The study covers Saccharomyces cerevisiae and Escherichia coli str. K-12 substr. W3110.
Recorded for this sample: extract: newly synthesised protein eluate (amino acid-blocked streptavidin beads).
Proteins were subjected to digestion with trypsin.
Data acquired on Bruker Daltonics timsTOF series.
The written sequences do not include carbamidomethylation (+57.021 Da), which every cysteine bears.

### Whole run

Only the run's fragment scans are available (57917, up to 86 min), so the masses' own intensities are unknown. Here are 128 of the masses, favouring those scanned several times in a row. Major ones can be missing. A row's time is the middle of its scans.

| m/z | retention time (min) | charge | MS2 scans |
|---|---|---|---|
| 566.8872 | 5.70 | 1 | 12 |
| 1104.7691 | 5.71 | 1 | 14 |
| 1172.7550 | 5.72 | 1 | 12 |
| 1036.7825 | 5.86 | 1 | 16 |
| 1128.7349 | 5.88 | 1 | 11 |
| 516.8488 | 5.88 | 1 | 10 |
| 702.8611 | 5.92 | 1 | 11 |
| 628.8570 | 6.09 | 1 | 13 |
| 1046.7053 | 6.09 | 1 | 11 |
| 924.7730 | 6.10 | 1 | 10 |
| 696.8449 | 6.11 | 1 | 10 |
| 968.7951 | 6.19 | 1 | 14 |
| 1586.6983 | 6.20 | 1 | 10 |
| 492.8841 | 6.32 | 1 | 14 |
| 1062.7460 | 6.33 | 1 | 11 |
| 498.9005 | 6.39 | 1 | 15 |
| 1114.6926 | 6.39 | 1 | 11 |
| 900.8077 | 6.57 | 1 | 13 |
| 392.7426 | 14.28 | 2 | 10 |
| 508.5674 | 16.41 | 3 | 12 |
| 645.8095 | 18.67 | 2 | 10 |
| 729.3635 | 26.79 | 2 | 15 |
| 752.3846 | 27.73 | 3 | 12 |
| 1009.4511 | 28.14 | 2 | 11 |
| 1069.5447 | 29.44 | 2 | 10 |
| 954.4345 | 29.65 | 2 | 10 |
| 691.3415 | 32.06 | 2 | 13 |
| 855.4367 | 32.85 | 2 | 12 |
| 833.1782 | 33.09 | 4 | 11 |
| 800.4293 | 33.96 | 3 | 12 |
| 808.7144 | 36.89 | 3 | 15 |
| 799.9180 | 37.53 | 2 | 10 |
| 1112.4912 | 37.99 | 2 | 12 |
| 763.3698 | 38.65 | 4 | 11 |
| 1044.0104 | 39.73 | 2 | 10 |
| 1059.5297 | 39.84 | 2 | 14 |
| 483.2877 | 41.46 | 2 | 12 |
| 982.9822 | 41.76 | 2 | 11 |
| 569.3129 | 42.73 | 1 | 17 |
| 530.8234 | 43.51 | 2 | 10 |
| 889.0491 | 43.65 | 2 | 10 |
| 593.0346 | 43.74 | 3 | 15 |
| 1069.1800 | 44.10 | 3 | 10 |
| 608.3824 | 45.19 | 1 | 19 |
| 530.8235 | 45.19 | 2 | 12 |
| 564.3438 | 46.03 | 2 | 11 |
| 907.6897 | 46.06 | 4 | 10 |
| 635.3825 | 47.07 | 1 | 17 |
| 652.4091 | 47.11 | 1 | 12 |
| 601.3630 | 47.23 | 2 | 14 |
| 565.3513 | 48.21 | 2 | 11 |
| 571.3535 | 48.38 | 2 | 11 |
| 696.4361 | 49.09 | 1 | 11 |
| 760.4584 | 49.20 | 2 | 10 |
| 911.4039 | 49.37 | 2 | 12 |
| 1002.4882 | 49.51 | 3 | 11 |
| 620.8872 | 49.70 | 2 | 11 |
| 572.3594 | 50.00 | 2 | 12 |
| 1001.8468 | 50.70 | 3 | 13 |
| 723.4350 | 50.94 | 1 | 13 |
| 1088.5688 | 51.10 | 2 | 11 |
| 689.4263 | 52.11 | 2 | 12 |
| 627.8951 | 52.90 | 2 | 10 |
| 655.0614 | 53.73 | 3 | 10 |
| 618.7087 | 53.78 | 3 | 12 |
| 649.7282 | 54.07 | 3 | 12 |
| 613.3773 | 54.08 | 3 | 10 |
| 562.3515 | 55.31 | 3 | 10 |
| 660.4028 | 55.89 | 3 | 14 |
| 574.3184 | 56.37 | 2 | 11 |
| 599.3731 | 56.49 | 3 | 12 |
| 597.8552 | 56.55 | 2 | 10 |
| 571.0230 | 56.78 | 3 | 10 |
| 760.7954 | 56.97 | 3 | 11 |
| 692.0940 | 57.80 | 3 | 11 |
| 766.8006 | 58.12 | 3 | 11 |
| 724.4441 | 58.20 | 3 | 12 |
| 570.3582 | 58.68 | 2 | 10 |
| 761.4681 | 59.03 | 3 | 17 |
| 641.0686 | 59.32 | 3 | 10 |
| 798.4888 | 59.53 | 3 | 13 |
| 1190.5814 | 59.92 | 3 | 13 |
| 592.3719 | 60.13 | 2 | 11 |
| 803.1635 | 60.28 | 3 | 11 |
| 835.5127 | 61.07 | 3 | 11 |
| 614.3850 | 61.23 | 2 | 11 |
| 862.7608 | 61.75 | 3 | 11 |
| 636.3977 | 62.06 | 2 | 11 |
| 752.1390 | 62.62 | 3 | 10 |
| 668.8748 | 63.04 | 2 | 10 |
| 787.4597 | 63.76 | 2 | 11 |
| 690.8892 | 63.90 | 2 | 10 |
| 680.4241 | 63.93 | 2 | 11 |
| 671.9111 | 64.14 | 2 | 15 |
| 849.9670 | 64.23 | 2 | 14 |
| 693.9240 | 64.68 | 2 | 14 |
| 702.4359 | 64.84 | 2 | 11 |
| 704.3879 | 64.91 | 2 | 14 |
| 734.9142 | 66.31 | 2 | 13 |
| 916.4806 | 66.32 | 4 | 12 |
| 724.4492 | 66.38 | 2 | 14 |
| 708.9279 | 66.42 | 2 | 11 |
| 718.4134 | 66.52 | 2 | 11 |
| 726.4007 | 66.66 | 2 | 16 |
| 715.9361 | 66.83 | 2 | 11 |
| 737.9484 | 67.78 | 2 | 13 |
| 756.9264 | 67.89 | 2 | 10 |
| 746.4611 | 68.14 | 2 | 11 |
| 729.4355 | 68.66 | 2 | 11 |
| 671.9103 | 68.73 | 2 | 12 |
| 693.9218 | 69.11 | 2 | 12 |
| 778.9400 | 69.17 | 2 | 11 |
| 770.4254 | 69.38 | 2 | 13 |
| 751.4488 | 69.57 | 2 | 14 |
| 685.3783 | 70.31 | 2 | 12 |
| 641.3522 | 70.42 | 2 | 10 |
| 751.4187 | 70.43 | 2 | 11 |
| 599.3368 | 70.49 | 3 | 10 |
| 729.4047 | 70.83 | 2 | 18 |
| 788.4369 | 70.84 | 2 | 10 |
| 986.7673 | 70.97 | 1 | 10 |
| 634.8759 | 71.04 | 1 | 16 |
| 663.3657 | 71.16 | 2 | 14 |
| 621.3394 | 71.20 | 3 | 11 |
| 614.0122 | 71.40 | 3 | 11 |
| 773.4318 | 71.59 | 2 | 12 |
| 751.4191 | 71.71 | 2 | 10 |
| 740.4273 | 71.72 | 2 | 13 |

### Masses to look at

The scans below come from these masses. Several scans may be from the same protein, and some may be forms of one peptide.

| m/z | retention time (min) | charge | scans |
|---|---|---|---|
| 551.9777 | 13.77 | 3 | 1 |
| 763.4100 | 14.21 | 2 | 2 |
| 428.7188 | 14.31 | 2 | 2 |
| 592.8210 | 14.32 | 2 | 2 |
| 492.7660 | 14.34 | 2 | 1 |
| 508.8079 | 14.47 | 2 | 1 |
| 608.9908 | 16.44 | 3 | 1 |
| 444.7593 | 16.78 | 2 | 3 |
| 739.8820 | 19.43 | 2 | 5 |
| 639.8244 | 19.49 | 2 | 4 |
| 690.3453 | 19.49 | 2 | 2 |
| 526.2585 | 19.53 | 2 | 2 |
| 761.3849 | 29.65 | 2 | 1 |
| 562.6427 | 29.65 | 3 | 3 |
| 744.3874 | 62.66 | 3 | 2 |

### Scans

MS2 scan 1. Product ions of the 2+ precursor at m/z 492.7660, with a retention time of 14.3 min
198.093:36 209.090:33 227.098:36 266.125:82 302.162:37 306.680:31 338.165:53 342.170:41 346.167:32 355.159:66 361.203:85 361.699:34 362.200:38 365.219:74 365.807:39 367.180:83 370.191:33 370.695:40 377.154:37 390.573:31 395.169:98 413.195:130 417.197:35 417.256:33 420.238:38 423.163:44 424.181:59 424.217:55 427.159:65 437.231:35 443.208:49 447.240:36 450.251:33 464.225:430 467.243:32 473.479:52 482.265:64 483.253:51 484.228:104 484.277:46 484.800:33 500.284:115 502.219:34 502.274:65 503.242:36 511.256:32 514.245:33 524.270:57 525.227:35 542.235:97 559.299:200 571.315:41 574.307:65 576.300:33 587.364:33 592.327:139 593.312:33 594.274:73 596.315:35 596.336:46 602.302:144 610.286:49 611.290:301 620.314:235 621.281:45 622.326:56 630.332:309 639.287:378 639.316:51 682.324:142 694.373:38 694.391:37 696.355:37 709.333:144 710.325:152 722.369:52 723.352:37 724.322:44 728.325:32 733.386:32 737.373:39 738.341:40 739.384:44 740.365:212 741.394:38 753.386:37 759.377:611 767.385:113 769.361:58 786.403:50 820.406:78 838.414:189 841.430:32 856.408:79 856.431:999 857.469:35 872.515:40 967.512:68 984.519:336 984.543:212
Explained peaks:
- 266.125: int(AGH)
- 338.165: b3-NH3
- 355.159: int(PEAG)
- 365.219: y3
- 395.169: int(EAGH)
- 413.195: int(AGHF)
- 483.253: b5
- 502.274: y4
- 559.299: y5
- 602.302: b6-H2O
- 620.314: b6
- 630.332: y6
- 639.287: int(PEAGHF)
- 739.384: a7
- 759.377: y7
- 767.385: b7
- 820.406: b8-H2O
- 838.414: b8
- 856.431: y8
- 984.519: prec
Best hit: KPEAGHFAK [secure]

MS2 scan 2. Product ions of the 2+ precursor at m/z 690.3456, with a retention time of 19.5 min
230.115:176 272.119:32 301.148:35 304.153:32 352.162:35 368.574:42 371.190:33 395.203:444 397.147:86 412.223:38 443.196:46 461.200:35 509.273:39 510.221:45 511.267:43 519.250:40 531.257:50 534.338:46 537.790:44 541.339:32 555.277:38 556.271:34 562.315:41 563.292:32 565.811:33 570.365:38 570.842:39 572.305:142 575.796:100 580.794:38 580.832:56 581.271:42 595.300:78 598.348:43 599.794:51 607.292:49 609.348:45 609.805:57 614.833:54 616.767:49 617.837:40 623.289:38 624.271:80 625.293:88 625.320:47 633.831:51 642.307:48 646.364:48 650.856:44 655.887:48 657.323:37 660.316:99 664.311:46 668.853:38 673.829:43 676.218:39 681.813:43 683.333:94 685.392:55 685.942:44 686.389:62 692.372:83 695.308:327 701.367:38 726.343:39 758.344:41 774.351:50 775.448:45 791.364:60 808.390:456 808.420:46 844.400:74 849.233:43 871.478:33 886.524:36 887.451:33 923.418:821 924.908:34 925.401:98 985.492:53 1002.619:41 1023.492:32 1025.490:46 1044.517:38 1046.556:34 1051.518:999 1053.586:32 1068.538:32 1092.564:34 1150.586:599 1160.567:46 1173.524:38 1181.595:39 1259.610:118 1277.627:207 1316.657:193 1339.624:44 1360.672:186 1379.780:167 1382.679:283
Explained peaks:
- 230.115: b2
- 395.203: y3
- 510.221: y4
- 555.277: b5-NH3
- 572.305: b5
- 575.796: y10^2+
- 624.271: y5
- 685.392: b6
- 695.308: y6
- 791.364: y7-NH3
- 808.390: y7
- 923.418: y8
- 985.492: b9
- 1025.490: b10-NH3
- 1051.518: y9
- 1150.586: y10
Best hit: TQVKDLANDGYR [secure]

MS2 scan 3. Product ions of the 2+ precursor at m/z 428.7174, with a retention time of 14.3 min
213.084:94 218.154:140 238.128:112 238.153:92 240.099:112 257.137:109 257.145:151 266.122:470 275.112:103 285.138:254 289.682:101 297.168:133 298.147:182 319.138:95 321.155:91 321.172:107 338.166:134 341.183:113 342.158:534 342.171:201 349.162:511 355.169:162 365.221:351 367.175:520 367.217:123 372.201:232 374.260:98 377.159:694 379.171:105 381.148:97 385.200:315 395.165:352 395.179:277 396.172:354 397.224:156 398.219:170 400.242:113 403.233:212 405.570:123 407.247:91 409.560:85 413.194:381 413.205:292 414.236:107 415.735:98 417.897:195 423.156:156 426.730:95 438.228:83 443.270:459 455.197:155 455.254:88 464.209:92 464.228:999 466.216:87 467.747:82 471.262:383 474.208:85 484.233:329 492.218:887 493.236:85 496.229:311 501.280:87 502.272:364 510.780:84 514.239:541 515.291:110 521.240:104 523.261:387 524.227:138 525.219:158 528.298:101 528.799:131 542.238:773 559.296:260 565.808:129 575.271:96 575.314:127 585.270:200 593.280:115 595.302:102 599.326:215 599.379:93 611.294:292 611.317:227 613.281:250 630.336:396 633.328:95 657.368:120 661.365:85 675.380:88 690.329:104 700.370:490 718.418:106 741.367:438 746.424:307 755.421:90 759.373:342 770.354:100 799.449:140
Relative to scan 1, the neutral mass is about 128.10 Da lighter. Recurring here: scan 1's y3, y4, y5, y6 and y7. Shifted by that mass: that scan's b6 to 492.218 (b5 here).
Explained peaks:
- 218.154: y2
- 365.221: y3
- 474.208: b5-H2O
- 492.218: b5
- 502.272: y4
- 559.296: y5
- 630.336: y6
- 741.367: y7-H2O
- 759.373: y7
Best hit: PEAGHFAK [probable]

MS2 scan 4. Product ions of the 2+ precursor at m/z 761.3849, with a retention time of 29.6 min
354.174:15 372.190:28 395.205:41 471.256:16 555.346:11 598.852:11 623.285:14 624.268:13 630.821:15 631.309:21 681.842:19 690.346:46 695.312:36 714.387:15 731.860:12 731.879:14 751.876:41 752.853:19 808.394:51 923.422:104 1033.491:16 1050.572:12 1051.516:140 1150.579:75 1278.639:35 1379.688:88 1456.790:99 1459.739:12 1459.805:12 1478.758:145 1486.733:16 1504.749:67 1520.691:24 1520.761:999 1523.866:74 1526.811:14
Compared with scan 2, this peptide measures about 142.08 Da heavier. Recurring here: scan 2's y3, y5, y6, y7, y8, y9 and y10. Shifted by that mass: that scan's b2 to 372.190 (b3 here), b5 to 714.387 (b6 here).
Explained peaks:
- 354.174: b3-H2O
- 372.190: b3
- 395.205: y3
- 471.256: b4
- 624.268: y5
- 630.821: y11-H2O^2+
- 631.309: y11-NH3^2+
- 681.842: y12-NH3^2+
- 690.346: y12^2+
- 695.312: y6
- 714.387: b6
- 808.394: y7
- 923.422: y8
- 1033.491: y9-H2O
- 1051.516: y9
- 1150.579: y10
- 1278.639: y11
- 1379.688: y12
Best hit: (carb)-VTQVKDLANDGYR [probable]

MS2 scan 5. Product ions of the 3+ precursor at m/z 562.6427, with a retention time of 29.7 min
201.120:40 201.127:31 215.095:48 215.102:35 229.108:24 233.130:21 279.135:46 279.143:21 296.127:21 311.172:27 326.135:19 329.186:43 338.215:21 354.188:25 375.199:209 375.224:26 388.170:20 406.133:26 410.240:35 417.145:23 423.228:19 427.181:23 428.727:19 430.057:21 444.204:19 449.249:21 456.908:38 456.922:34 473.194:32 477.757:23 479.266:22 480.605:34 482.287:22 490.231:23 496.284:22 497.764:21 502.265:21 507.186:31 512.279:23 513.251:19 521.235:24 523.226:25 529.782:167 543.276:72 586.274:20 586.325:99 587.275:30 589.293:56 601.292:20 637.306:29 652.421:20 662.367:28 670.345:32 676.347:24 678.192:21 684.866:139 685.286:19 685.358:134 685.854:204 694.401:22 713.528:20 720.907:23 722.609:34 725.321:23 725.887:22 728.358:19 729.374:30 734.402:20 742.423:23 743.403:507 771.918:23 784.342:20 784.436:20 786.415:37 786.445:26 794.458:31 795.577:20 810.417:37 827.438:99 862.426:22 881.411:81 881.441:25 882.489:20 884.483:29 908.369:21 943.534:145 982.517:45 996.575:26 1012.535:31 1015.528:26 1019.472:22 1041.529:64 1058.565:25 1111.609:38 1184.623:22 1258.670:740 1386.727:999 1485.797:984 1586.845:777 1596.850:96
Explained peaks:
- 201.120: b2
- 215.102: int(DV)
- 375.199: y3
- 410.240: b4-H2O
- 473.194: y4-NH3
- 490.231: y4
- 529.782: y9^2+
- 586.325: y10^2+
- 589.293: y5
- 684.866: y12-H2O^2+
- 685.358: y12-NH3^2+
- 685.854: y12-NH3^2+ M+1
- 728.358: y6-NH3
- 734.402: y13-H2O^2+
- 743.403: b7
- 827.438: y7-NH3
- 943.534: y8
- 1041.529: y9-NH3
- 1058.565: y9
- 1258.670: y11
- 1386.727: y12
- 1485.797: y13
- 1586.845: y14
Best hit: VTVQSLDVVRVDAER [secure]

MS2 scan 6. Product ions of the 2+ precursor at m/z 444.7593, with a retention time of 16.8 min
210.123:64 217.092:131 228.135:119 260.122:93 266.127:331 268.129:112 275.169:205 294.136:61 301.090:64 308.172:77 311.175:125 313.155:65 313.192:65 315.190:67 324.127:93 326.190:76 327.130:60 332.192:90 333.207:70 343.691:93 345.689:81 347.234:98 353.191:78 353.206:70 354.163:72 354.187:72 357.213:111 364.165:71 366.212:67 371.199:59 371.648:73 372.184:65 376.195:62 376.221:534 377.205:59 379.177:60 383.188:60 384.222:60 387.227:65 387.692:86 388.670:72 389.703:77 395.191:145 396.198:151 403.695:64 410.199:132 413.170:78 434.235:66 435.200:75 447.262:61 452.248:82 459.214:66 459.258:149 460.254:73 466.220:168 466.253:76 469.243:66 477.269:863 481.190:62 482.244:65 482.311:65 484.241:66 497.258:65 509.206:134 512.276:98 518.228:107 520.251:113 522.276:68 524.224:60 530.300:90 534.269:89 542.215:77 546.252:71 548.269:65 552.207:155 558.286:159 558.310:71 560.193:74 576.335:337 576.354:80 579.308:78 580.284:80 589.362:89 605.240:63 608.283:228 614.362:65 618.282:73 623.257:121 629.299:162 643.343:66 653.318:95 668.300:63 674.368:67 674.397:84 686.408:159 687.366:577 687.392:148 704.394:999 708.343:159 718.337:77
Explained peaks:
- 275.169: y3
- 313.192: b3
- 343.691: y7-H2O^2+
- 376.221: y4
- 459.258: y5-H2O
- 477.269: y5
- 576.335: y6
- 614.362: b6
- 687.366: y7-NH3
- 704.394: y7
Best hit: AIQVTTGAK [secure]

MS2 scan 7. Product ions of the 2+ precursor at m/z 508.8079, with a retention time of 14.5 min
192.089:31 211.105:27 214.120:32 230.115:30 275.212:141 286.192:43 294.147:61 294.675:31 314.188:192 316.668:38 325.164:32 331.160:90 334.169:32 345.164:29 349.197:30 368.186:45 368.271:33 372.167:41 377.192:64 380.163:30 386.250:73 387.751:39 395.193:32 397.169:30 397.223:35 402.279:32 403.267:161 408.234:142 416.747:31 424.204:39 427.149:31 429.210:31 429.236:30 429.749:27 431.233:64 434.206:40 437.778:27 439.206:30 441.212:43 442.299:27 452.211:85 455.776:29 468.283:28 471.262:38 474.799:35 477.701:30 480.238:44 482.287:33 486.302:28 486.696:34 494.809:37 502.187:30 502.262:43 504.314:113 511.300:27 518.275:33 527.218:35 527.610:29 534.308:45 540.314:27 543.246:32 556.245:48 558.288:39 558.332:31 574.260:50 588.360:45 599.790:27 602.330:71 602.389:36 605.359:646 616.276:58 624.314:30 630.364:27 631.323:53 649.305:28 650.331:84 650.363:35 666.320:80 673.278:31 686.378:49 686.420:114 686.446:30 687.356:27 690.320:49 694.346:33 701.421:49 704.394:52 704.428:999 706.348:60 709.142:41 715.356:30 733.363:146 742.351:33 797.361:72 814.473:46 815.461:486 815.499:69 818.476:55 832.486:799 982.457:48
Relative to scan 6, this peptide measures about 128.10 Da heavier. Moved by the same mass: scan 6's y3 to 403.267 (y4 here), y4 to 504.314 (y5 here), y5 to 605.359 (y6 here), y6 to 704.428 (y7 here), y7 to 832.486 (y8 here).
Explained peaks:
- 230.115: int(TGA)
- 275.212: y2
- 294.675: y6-NH3^2+
- 331.160: int(TTGA)
- 403.267: y4
- 408.234: y8-NH3^2+
- 416.747: y8^2+
- 486.302: y5-H2O
- 504.314: y5
- 605.359: y6
- 686.420: y7-H2O
- 704.428: y7
- 814.473: y8-H2O
- 815.461: y8-NH3
- 832.486: y8
Best hit: AIQVTTGAKK [secure]

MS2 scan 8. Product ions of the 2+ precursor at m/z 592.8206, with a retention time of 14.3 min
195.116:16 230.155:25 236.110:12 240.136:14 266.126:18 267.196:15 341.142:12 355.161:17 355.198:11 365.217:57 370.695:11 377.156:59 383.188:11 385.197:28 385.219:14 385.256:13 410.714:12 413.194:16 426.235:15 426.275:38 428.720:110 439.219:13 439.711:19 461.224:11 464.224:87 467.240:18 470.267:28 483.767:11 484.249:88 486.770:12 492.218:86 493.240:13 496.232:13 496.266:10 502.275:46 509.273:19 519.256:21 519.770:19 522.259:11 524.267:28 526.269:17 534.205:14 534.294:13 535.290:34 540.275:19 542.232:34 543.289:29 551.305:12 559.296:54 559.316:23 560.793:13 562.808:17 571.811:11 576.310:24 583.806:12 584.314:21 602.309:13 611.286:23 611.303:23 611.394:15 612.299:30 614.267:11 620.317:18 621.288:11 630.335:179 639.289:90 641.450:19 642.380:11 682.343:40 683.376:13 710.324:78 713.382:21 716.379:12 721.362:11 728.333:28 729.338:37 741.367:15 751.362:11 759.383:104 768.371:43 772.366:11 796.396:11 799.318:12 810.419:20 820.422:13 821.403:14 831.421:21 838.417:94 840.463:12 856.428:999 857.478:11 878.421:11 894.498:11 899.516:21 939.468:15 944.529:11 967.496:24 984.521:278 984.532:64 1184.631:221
Relative to scan 1, the neutral mass is about 200.11 Da heavier. The peaks in common include scan 1's y3, y4, y5, y6, y7 and y8. Shifted by that mass: that scan's b5 to 683.376 (b7 here), b6 to 820.422 (b8 here), b7 to 967.496 (b9 here).
Explained peaks:
- 266.126: int(AGH)
- 355.161: int(PEAG)
- 355.198: int(KPE)
- 365.217: y3
- 410.714: b8^2+
- 413.194: int(AGHF)
- 426.235: int(KPEA)
- 426.275: b4
- 428.720: y8^2+
- 483.767: y9-H2O^2+
- 484.249: b9^2+
- 492.218: int(PEAGH)
- 502.275: y4
- 519.770: b10^2+
- 543.289: y10^2+
- 559.296: y5
- 584.314: prec-NH3^2+
- 630.335: y6
- 639.289: int(PEAGHF)
- 683.376: b7
- 741.367: y7-H2O
- 759.383: y7
- 820.422: b8
- 838.417: y8-H2O
- 856.428: y8
- 967.496: b9
- 984.521: y9
- 1184.631: prec
Best hit: VTKPEAGHFAK [secure]

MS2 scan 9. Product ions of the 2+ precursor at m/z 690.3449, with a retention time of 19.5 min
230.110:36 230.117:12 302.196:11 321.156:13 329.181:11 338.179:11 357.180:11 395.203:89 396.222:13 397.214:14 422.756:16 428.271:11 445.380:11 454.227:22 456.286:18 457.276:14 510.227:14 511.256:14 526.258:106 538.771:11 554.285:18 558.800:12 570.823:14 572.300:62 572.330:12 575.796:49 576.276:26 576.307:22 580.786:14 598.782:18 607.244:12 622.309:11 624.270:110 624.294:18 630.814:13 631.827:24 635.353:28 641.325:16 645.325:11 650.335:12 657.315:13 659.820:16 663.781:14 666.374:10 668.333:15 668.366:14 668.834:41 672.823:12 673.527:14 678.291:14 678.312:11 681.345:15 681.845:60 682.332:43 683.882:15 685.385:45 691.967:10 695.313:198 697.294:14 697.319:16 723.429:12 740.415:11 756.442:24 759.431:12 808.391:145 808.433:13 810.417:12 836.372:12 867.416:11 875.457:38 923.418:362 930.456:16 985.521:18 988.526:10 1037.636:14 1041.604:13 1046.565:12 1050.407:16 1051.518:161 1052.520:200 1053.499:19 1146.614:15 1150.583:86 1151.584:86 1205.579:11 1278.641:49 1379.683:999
Same precursor as scan 2 and at about the same time. Recurring here: that scan's y4, y5, y6, y7, y8, y9, y10 and y10^2+.
Explained peaks:
- 230.117: b2
- 321.156: y2-NH3
- 329.181: b3
- 338.179: y2
- 395.203: y3
- 457.276: b4
- 510.227: y4
- 526.258: y9^2+
- 554.285: b5-H2O
- 572.300: b5
- 575.796: y10^2+
- 607.244: y5-NH3
- 624.270: y5
- 630.814: y11-H2O^2+
- 668.366: b6-NH3
- 678.291: y6-NH3
- 681.345: prec-H2O^2+
- 681.845: prec-NH3^2+
- 685.385: b6
- 695.313: y6
- 808.391: y7
- 923.418: y8
- 1051.518: y9
- 1052.520: y9 M+1
- 1150.583: y10
- 1151.584: y10 M+1
- 1205.579: b11
- 1278.641: y11
- 1379.683: prec
Best hit: TQVKDLANDGYR [secure]

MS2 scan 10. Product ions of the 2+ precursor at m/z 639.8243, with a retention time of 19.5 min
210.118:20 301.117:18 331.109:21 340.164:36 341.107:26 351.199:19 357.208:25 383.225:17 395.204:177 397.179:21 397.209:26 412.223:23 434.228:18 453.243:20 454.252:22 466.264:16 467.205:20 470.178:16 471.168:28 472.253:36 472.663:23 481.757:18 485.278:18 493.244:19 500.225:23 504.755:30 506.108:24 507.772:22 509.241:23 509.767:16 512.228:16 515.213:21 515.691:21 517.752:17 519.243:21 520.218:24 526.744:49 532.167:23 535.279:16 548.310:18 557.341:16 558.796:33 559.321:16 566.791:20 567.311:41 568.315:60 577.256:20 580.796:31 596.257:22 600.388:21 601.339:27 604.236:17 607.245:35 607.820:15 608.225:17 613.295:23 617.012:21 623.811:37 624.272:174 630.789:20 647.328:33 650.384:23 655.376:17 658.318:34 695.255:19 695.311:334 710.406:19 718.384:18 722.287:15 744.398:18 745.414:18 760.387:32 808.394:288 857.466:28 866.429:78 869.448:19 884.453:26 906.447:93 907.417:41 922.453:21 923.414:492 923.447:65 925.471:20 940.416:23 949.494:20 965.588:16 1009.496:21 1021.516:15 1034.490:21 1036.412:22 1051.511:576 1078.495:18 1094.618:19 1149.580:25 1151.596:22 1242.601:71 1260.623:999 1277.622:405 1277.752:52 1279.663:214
Relative to scan 9, the neutral mass is about 101.04 Da lighter. Shared peaks include scan 9's y3, y5, y6, y7, y8 and y9.
Explained peaks:
- 395.204: y3
- 453.243: b4-H2O
- 517.752: y9-NH3^2+
- 566.791: y10-H2O^2+
- 567.311: b5-NH3
- 607.245: y5-NH3
- 624.272: y5
- 655.376: b6
- 695.311: y6
- 808.394: y7
- 866.429: b8-H2O
- 884.453: b8
- 923.414: y8
- 923.447: b9-H2O
- 1034.490: y9-NH3
- 1051.511: y9
Best hit: QVKDLANDGYR [secure]

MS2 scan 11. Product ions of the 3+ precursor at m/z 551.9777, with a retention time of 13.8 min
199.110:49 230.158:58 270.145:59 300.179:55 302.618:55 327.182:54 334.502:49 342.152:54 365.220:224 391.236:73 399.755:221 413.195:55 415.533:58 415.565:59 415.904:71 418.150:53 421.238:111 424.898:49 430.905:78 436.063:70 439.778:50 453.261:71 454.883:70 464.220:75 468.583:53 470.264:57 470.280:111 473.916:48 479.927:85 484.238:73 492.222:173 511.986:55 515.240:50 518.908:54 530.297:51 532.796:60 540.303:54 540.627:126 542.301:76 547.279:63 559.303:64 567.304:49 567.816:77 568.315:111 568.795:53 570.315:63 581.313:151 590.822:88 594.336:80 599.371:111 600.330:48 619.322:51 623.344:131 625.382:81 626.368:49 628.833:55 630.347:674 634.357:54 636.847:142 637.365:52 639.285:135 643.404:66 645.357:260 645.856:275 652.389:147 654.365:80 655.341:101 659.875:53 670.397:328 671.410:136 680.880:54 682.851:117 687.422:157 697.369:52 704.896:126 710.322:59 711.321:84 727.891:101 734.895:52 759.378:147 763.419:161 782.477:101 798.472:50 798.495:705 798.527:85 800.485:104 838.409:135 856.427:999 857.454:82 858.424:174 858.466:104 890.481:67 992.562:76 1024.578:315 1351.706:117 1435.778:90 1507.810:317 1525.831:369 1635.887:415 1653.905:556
Relative to scan 8, the neutral mass is about 469.28 Da heavier. Shared peaks include that scan's y3, y5, y6, y7 and y8. Shifted by that mass, divided by the ion's charge: scan 8's b8^2+ to 645.357 (b12^2+ here).
Explained peaks:
- 365.220: y3
- 391.236: b7-NH3^2+
- 399.755: b7^2+
- 413.195: int(AGHF)
- 453.261: b4-NH3
- 470.280: b4
- 492.222: int(PEAGH)
- 559.303: y5
- 567.816: b11-H2O^2+
- 568.315: b11-NH3^2+
- 630.347: y6
- 636.847: b12-NH3^2+
- 639.285: int(PEAGHF)
- 645.357: b12^2+
- 645.856: b12^2+ M+1
- 652.389: b6-H2O
- 670.397: b6
- 727.891: y13^2+
- 759.378: y7
- 763.419: y14^2+
- 798.495: b7
- 838.409: y8-H2O
- 856.427: y8
- 1024.578: b9
- 1507.810: b14
- 1525.831: y14
Best hit: KANRVTKPEAGHFAK [secure]

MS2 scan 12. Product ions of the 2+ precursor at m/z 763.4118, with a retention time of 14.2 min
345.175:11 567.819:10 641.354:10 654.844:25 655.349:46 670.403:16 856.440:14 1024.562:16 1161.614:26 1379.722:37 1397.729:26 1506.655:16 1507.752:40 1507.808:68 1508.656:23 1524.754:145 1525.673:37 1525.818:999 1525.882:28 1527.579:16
Relative to scan 11, this peptide measures about 128.10 Da lighter. Shared peaks include scan 11's y8. Shifted by that mass: that scan's b7 to 670.403 (b6 here), b14 to 1379.722 (b13 here).
Explained peaks:
- 654.844: b12^2+
- 670.403: b6
- 856.440: y8
- 1024.562: b10
- 1161.614: b11
- 1379.722: b13
Best hit: ANRVTKPEAGHFAK [probable]

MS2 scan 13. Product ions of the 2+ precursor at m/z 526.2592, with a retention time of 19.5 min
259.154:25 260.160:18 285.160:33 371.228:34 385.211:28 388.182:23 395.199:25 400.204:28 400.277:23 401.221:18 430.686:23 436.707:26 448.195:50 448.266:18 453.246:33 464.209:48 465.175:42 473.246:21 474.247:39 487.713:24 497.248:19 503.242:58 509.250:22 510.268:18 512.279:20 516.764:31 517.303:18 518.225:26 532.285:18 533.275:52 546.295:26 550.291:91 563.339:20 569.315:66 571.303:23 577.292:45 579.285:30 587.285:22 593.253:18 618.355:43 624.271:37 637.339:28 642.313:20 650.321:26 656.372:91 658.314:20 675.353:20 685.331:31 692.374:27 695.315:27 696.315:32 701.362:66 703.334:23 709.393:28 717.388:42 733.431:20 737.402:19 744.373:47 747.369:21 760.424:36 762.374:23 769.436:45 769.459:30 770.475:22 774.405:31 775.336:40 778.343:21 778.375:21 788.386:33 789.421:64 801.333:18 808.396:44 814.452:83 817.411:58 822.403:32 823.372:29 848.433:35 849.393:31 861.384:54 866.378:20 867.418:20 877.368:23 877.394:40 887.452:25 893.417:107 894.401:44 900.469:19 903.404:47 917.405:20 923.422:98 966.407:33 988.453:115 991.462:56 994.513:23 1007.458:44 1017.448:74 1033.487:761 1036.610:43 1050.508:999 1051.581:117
Compared with scan 10, this peptide measures about 227.13 Da lighter. Shared peaks include that scan's y3, y5, y6, y7 and y8.
Explained peaks:
- 395.199: y3
- 430.686: b8-NH3^2+
- 624.271: y5
- 695.315: y6
- 808.396: y7
- 877.394: b8
- 923.422: y8
Best hit: KDLANDGYR [favoured]

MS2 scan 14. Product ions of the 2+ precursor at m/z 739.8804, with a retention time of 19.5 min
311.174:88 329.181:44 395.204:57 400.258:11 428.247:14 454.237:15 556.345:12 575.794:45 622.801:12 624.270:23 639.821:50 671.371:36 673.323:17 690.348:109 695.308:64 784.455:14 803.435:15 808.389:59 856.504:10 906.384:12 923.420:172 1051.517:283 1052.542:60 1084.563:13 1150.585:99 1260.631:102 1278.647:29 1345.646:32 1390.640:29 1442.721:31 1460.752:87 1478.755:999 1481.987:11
Compared with scan 4, the neutral mass is about 43.01 Da lighter. The peaks in common include scan 4's y5, y6, y7, y8, y9, y10, y11 and y12^2+. Shifted by that mass: that scan's b3 to 329.181, b4 to 428.247, b6 to 671.371.
Explained peaks:
- 311.174: b3-H2O
- 329.181: b3
- 395.204: y3
- 400.258: a4
- 428.247: b4
- 556.345: b5
- 575.794: y10^2+
- 624.270: y5
- 639.821: y11^2+
- 671.371: b6
- 690.348: y12^2+
- 695.308: y6
- 784.455: b7
- 808.389: y7
- 906.384: y8-NH3
- 923.420: y8
- 1051.517: y9
- 1084.563: b10
- 1150.585: y10
- 1260.631: y11-H2O
- 1278.647: y11
- 1478.755: prec
Best hit: VTQVKDLANDGYR [secure]

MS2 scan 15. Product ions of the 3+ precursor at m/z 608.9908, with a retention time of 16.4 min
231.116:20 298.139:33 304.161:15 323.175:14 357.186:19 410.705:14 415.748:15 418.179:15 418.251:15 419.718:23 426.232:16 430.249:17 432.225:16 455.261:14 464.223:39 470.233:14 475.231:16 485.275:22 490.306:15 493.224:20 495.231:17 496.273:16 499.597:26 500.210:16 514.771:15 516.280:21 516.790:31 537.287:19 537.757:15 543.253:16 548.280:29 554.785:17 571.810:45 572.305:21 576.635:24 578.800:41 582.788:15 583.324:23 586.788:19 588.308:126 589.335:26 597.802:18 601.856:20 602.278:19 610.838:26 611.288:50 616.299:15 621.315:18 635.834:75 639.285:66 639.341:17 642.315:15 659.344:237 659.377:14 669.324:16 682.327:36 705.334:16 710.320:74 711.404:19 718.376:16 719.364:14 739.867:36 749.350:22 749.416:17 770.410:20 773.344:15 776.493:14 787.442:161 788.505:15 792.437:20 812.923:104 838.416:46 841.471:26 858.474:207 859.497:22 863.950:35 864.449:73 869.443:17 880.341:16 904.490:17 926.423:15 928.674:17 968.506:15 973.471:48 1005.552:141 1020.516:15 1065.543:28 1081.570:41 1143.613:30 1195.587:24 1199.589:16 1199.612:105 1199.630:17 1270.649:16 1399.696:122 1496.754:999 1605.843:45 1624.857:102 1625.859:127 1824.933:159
Compared with scan 8, this peptide measures about 640.32 Da heavier. Shifted by that mass: scan 8's y3 to 1005.552 (y10 here), y5 to 1199.630 (y12 here), y6 to 1270.649 (y13 here), y7 to 1399.696 (y14 here), y8 to 1496.754 (y15 here).
Explained peaks:
- 298.139: int(PEA)
- 426.232: int(KPEA)
- 432.225: y4
- 571.810: y11^2+
- 588.308: y6
- 635.834: y13^2+
- 639.285: int(PEAGHF)
- 639.341: b13-NH3^2+
- 642.315: y7-NH3
- 659.344: y7
- 739.867: y15-H2O^2+
- 770.410: y8-NH3
- 787.442: y8
- 812.923: y16^2+
- 858.474: y9
- 1005.552: y10
- 1020.516: b10-H2O
- 1199.630: y12
- 1270.649: y13
- 1399.696: y14
- 1496.754: y15
- 1624.857: y16
- 1625.859: y16 M+1
Best hit: VTKPEAGHFAKAGVEAGR [secure]

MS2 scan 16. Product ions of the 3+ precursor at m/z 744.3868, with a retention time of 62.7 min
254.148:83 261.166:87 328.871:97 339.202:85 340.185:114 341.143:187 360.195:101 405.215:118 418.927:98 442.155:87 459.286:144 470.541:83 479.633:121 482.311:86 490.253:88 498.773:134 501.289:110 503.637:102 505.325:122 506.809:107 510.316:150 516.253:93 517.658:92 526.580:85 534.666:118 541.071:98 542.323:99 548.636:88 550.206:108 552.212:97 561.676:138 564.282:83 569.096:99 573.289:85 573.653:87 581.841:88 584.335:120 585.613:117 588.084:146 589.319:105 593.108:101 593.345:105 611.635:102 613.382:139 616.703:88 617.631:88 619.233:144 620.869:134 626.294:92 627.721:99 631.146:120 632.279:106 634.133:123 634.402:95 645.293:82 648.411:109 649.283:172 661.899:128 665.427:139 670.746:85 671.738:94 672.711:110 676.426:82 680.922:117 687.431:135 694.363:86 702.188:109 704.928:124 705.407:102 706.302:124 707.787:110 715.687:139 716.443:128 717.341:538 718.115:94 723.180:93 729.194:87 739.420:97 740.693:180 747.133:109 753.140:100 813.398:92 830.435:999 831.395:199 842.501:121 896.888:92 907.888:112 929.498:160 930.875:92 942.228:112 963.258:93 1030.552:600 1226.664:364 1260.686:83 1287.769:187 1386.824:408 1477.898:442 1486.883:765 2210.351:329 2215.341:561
Explained peaks:
- 360.195: y3
- 405.215: b3
- 516.253: b4-H2O
- 649.283: b5
- 706.302: b6
- 717.341: y6
- 813.398: y7-NH3
- 830.435: y7
- 929.498: y8
- 1030.552: y9
- 1226.664: y11
Best hit: (carb)-IFTEDGVSIPVTVIEVEANR [uncertain]

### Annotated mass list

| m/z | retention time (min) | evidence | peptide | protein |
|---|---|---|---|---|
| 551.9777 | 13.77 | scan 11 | KANRVTKPEAGHFAK | rplC |
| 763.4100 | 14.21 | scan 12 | ANRVTKPEAGHFAK | rplC |
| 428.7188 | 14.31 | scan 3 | PEAGHFAK | rplC |
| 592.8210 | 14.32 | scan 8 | VTKPEAGHFAK | rplC |
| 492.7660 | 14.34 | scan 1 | KPEAGHFAK | rplC |
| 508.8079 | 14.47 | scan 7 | AIQVTTGAKK | rplC |
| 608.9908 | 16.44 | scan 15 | VTKPEAGHFAKAGVEAGR | rplC |
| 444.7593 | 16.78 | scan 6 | AIQVTTGAK | rplC |
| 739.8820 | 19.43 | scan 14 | VTQVKDLANDGYR | rplC |
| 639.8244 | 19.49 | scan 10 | QVKDLANDGYR | rplC |
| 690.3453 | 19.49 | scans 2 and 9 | TQVKDLANDGYR | rplC |
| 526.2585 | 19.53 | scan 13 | KDLANDGYR (uncertain) | rplC, if the peptide is right |
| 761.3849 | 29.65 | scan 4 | (carb)-VTQVKDLANDGYR | rplC |
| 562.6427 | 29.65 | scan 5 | VTVQSLDVVRVDAER | rplC |
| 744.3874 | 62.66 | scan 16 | (carb)-IFTEDGVSIPVTVIEVEANR (only a guess) | rplC, if the peptide is right |

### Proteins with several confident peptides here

- Scans 1, 2, 3, 4, 5, 6, 7, 8, 9, 10, 11, 12, 14 and 15: 12 peptides of Large ribosomal subunit protein uL3 (rplC, P60440). These scans cover residues 34-77 and 170-184 of its 209 residues. Scans 13 and 16 may belong here too.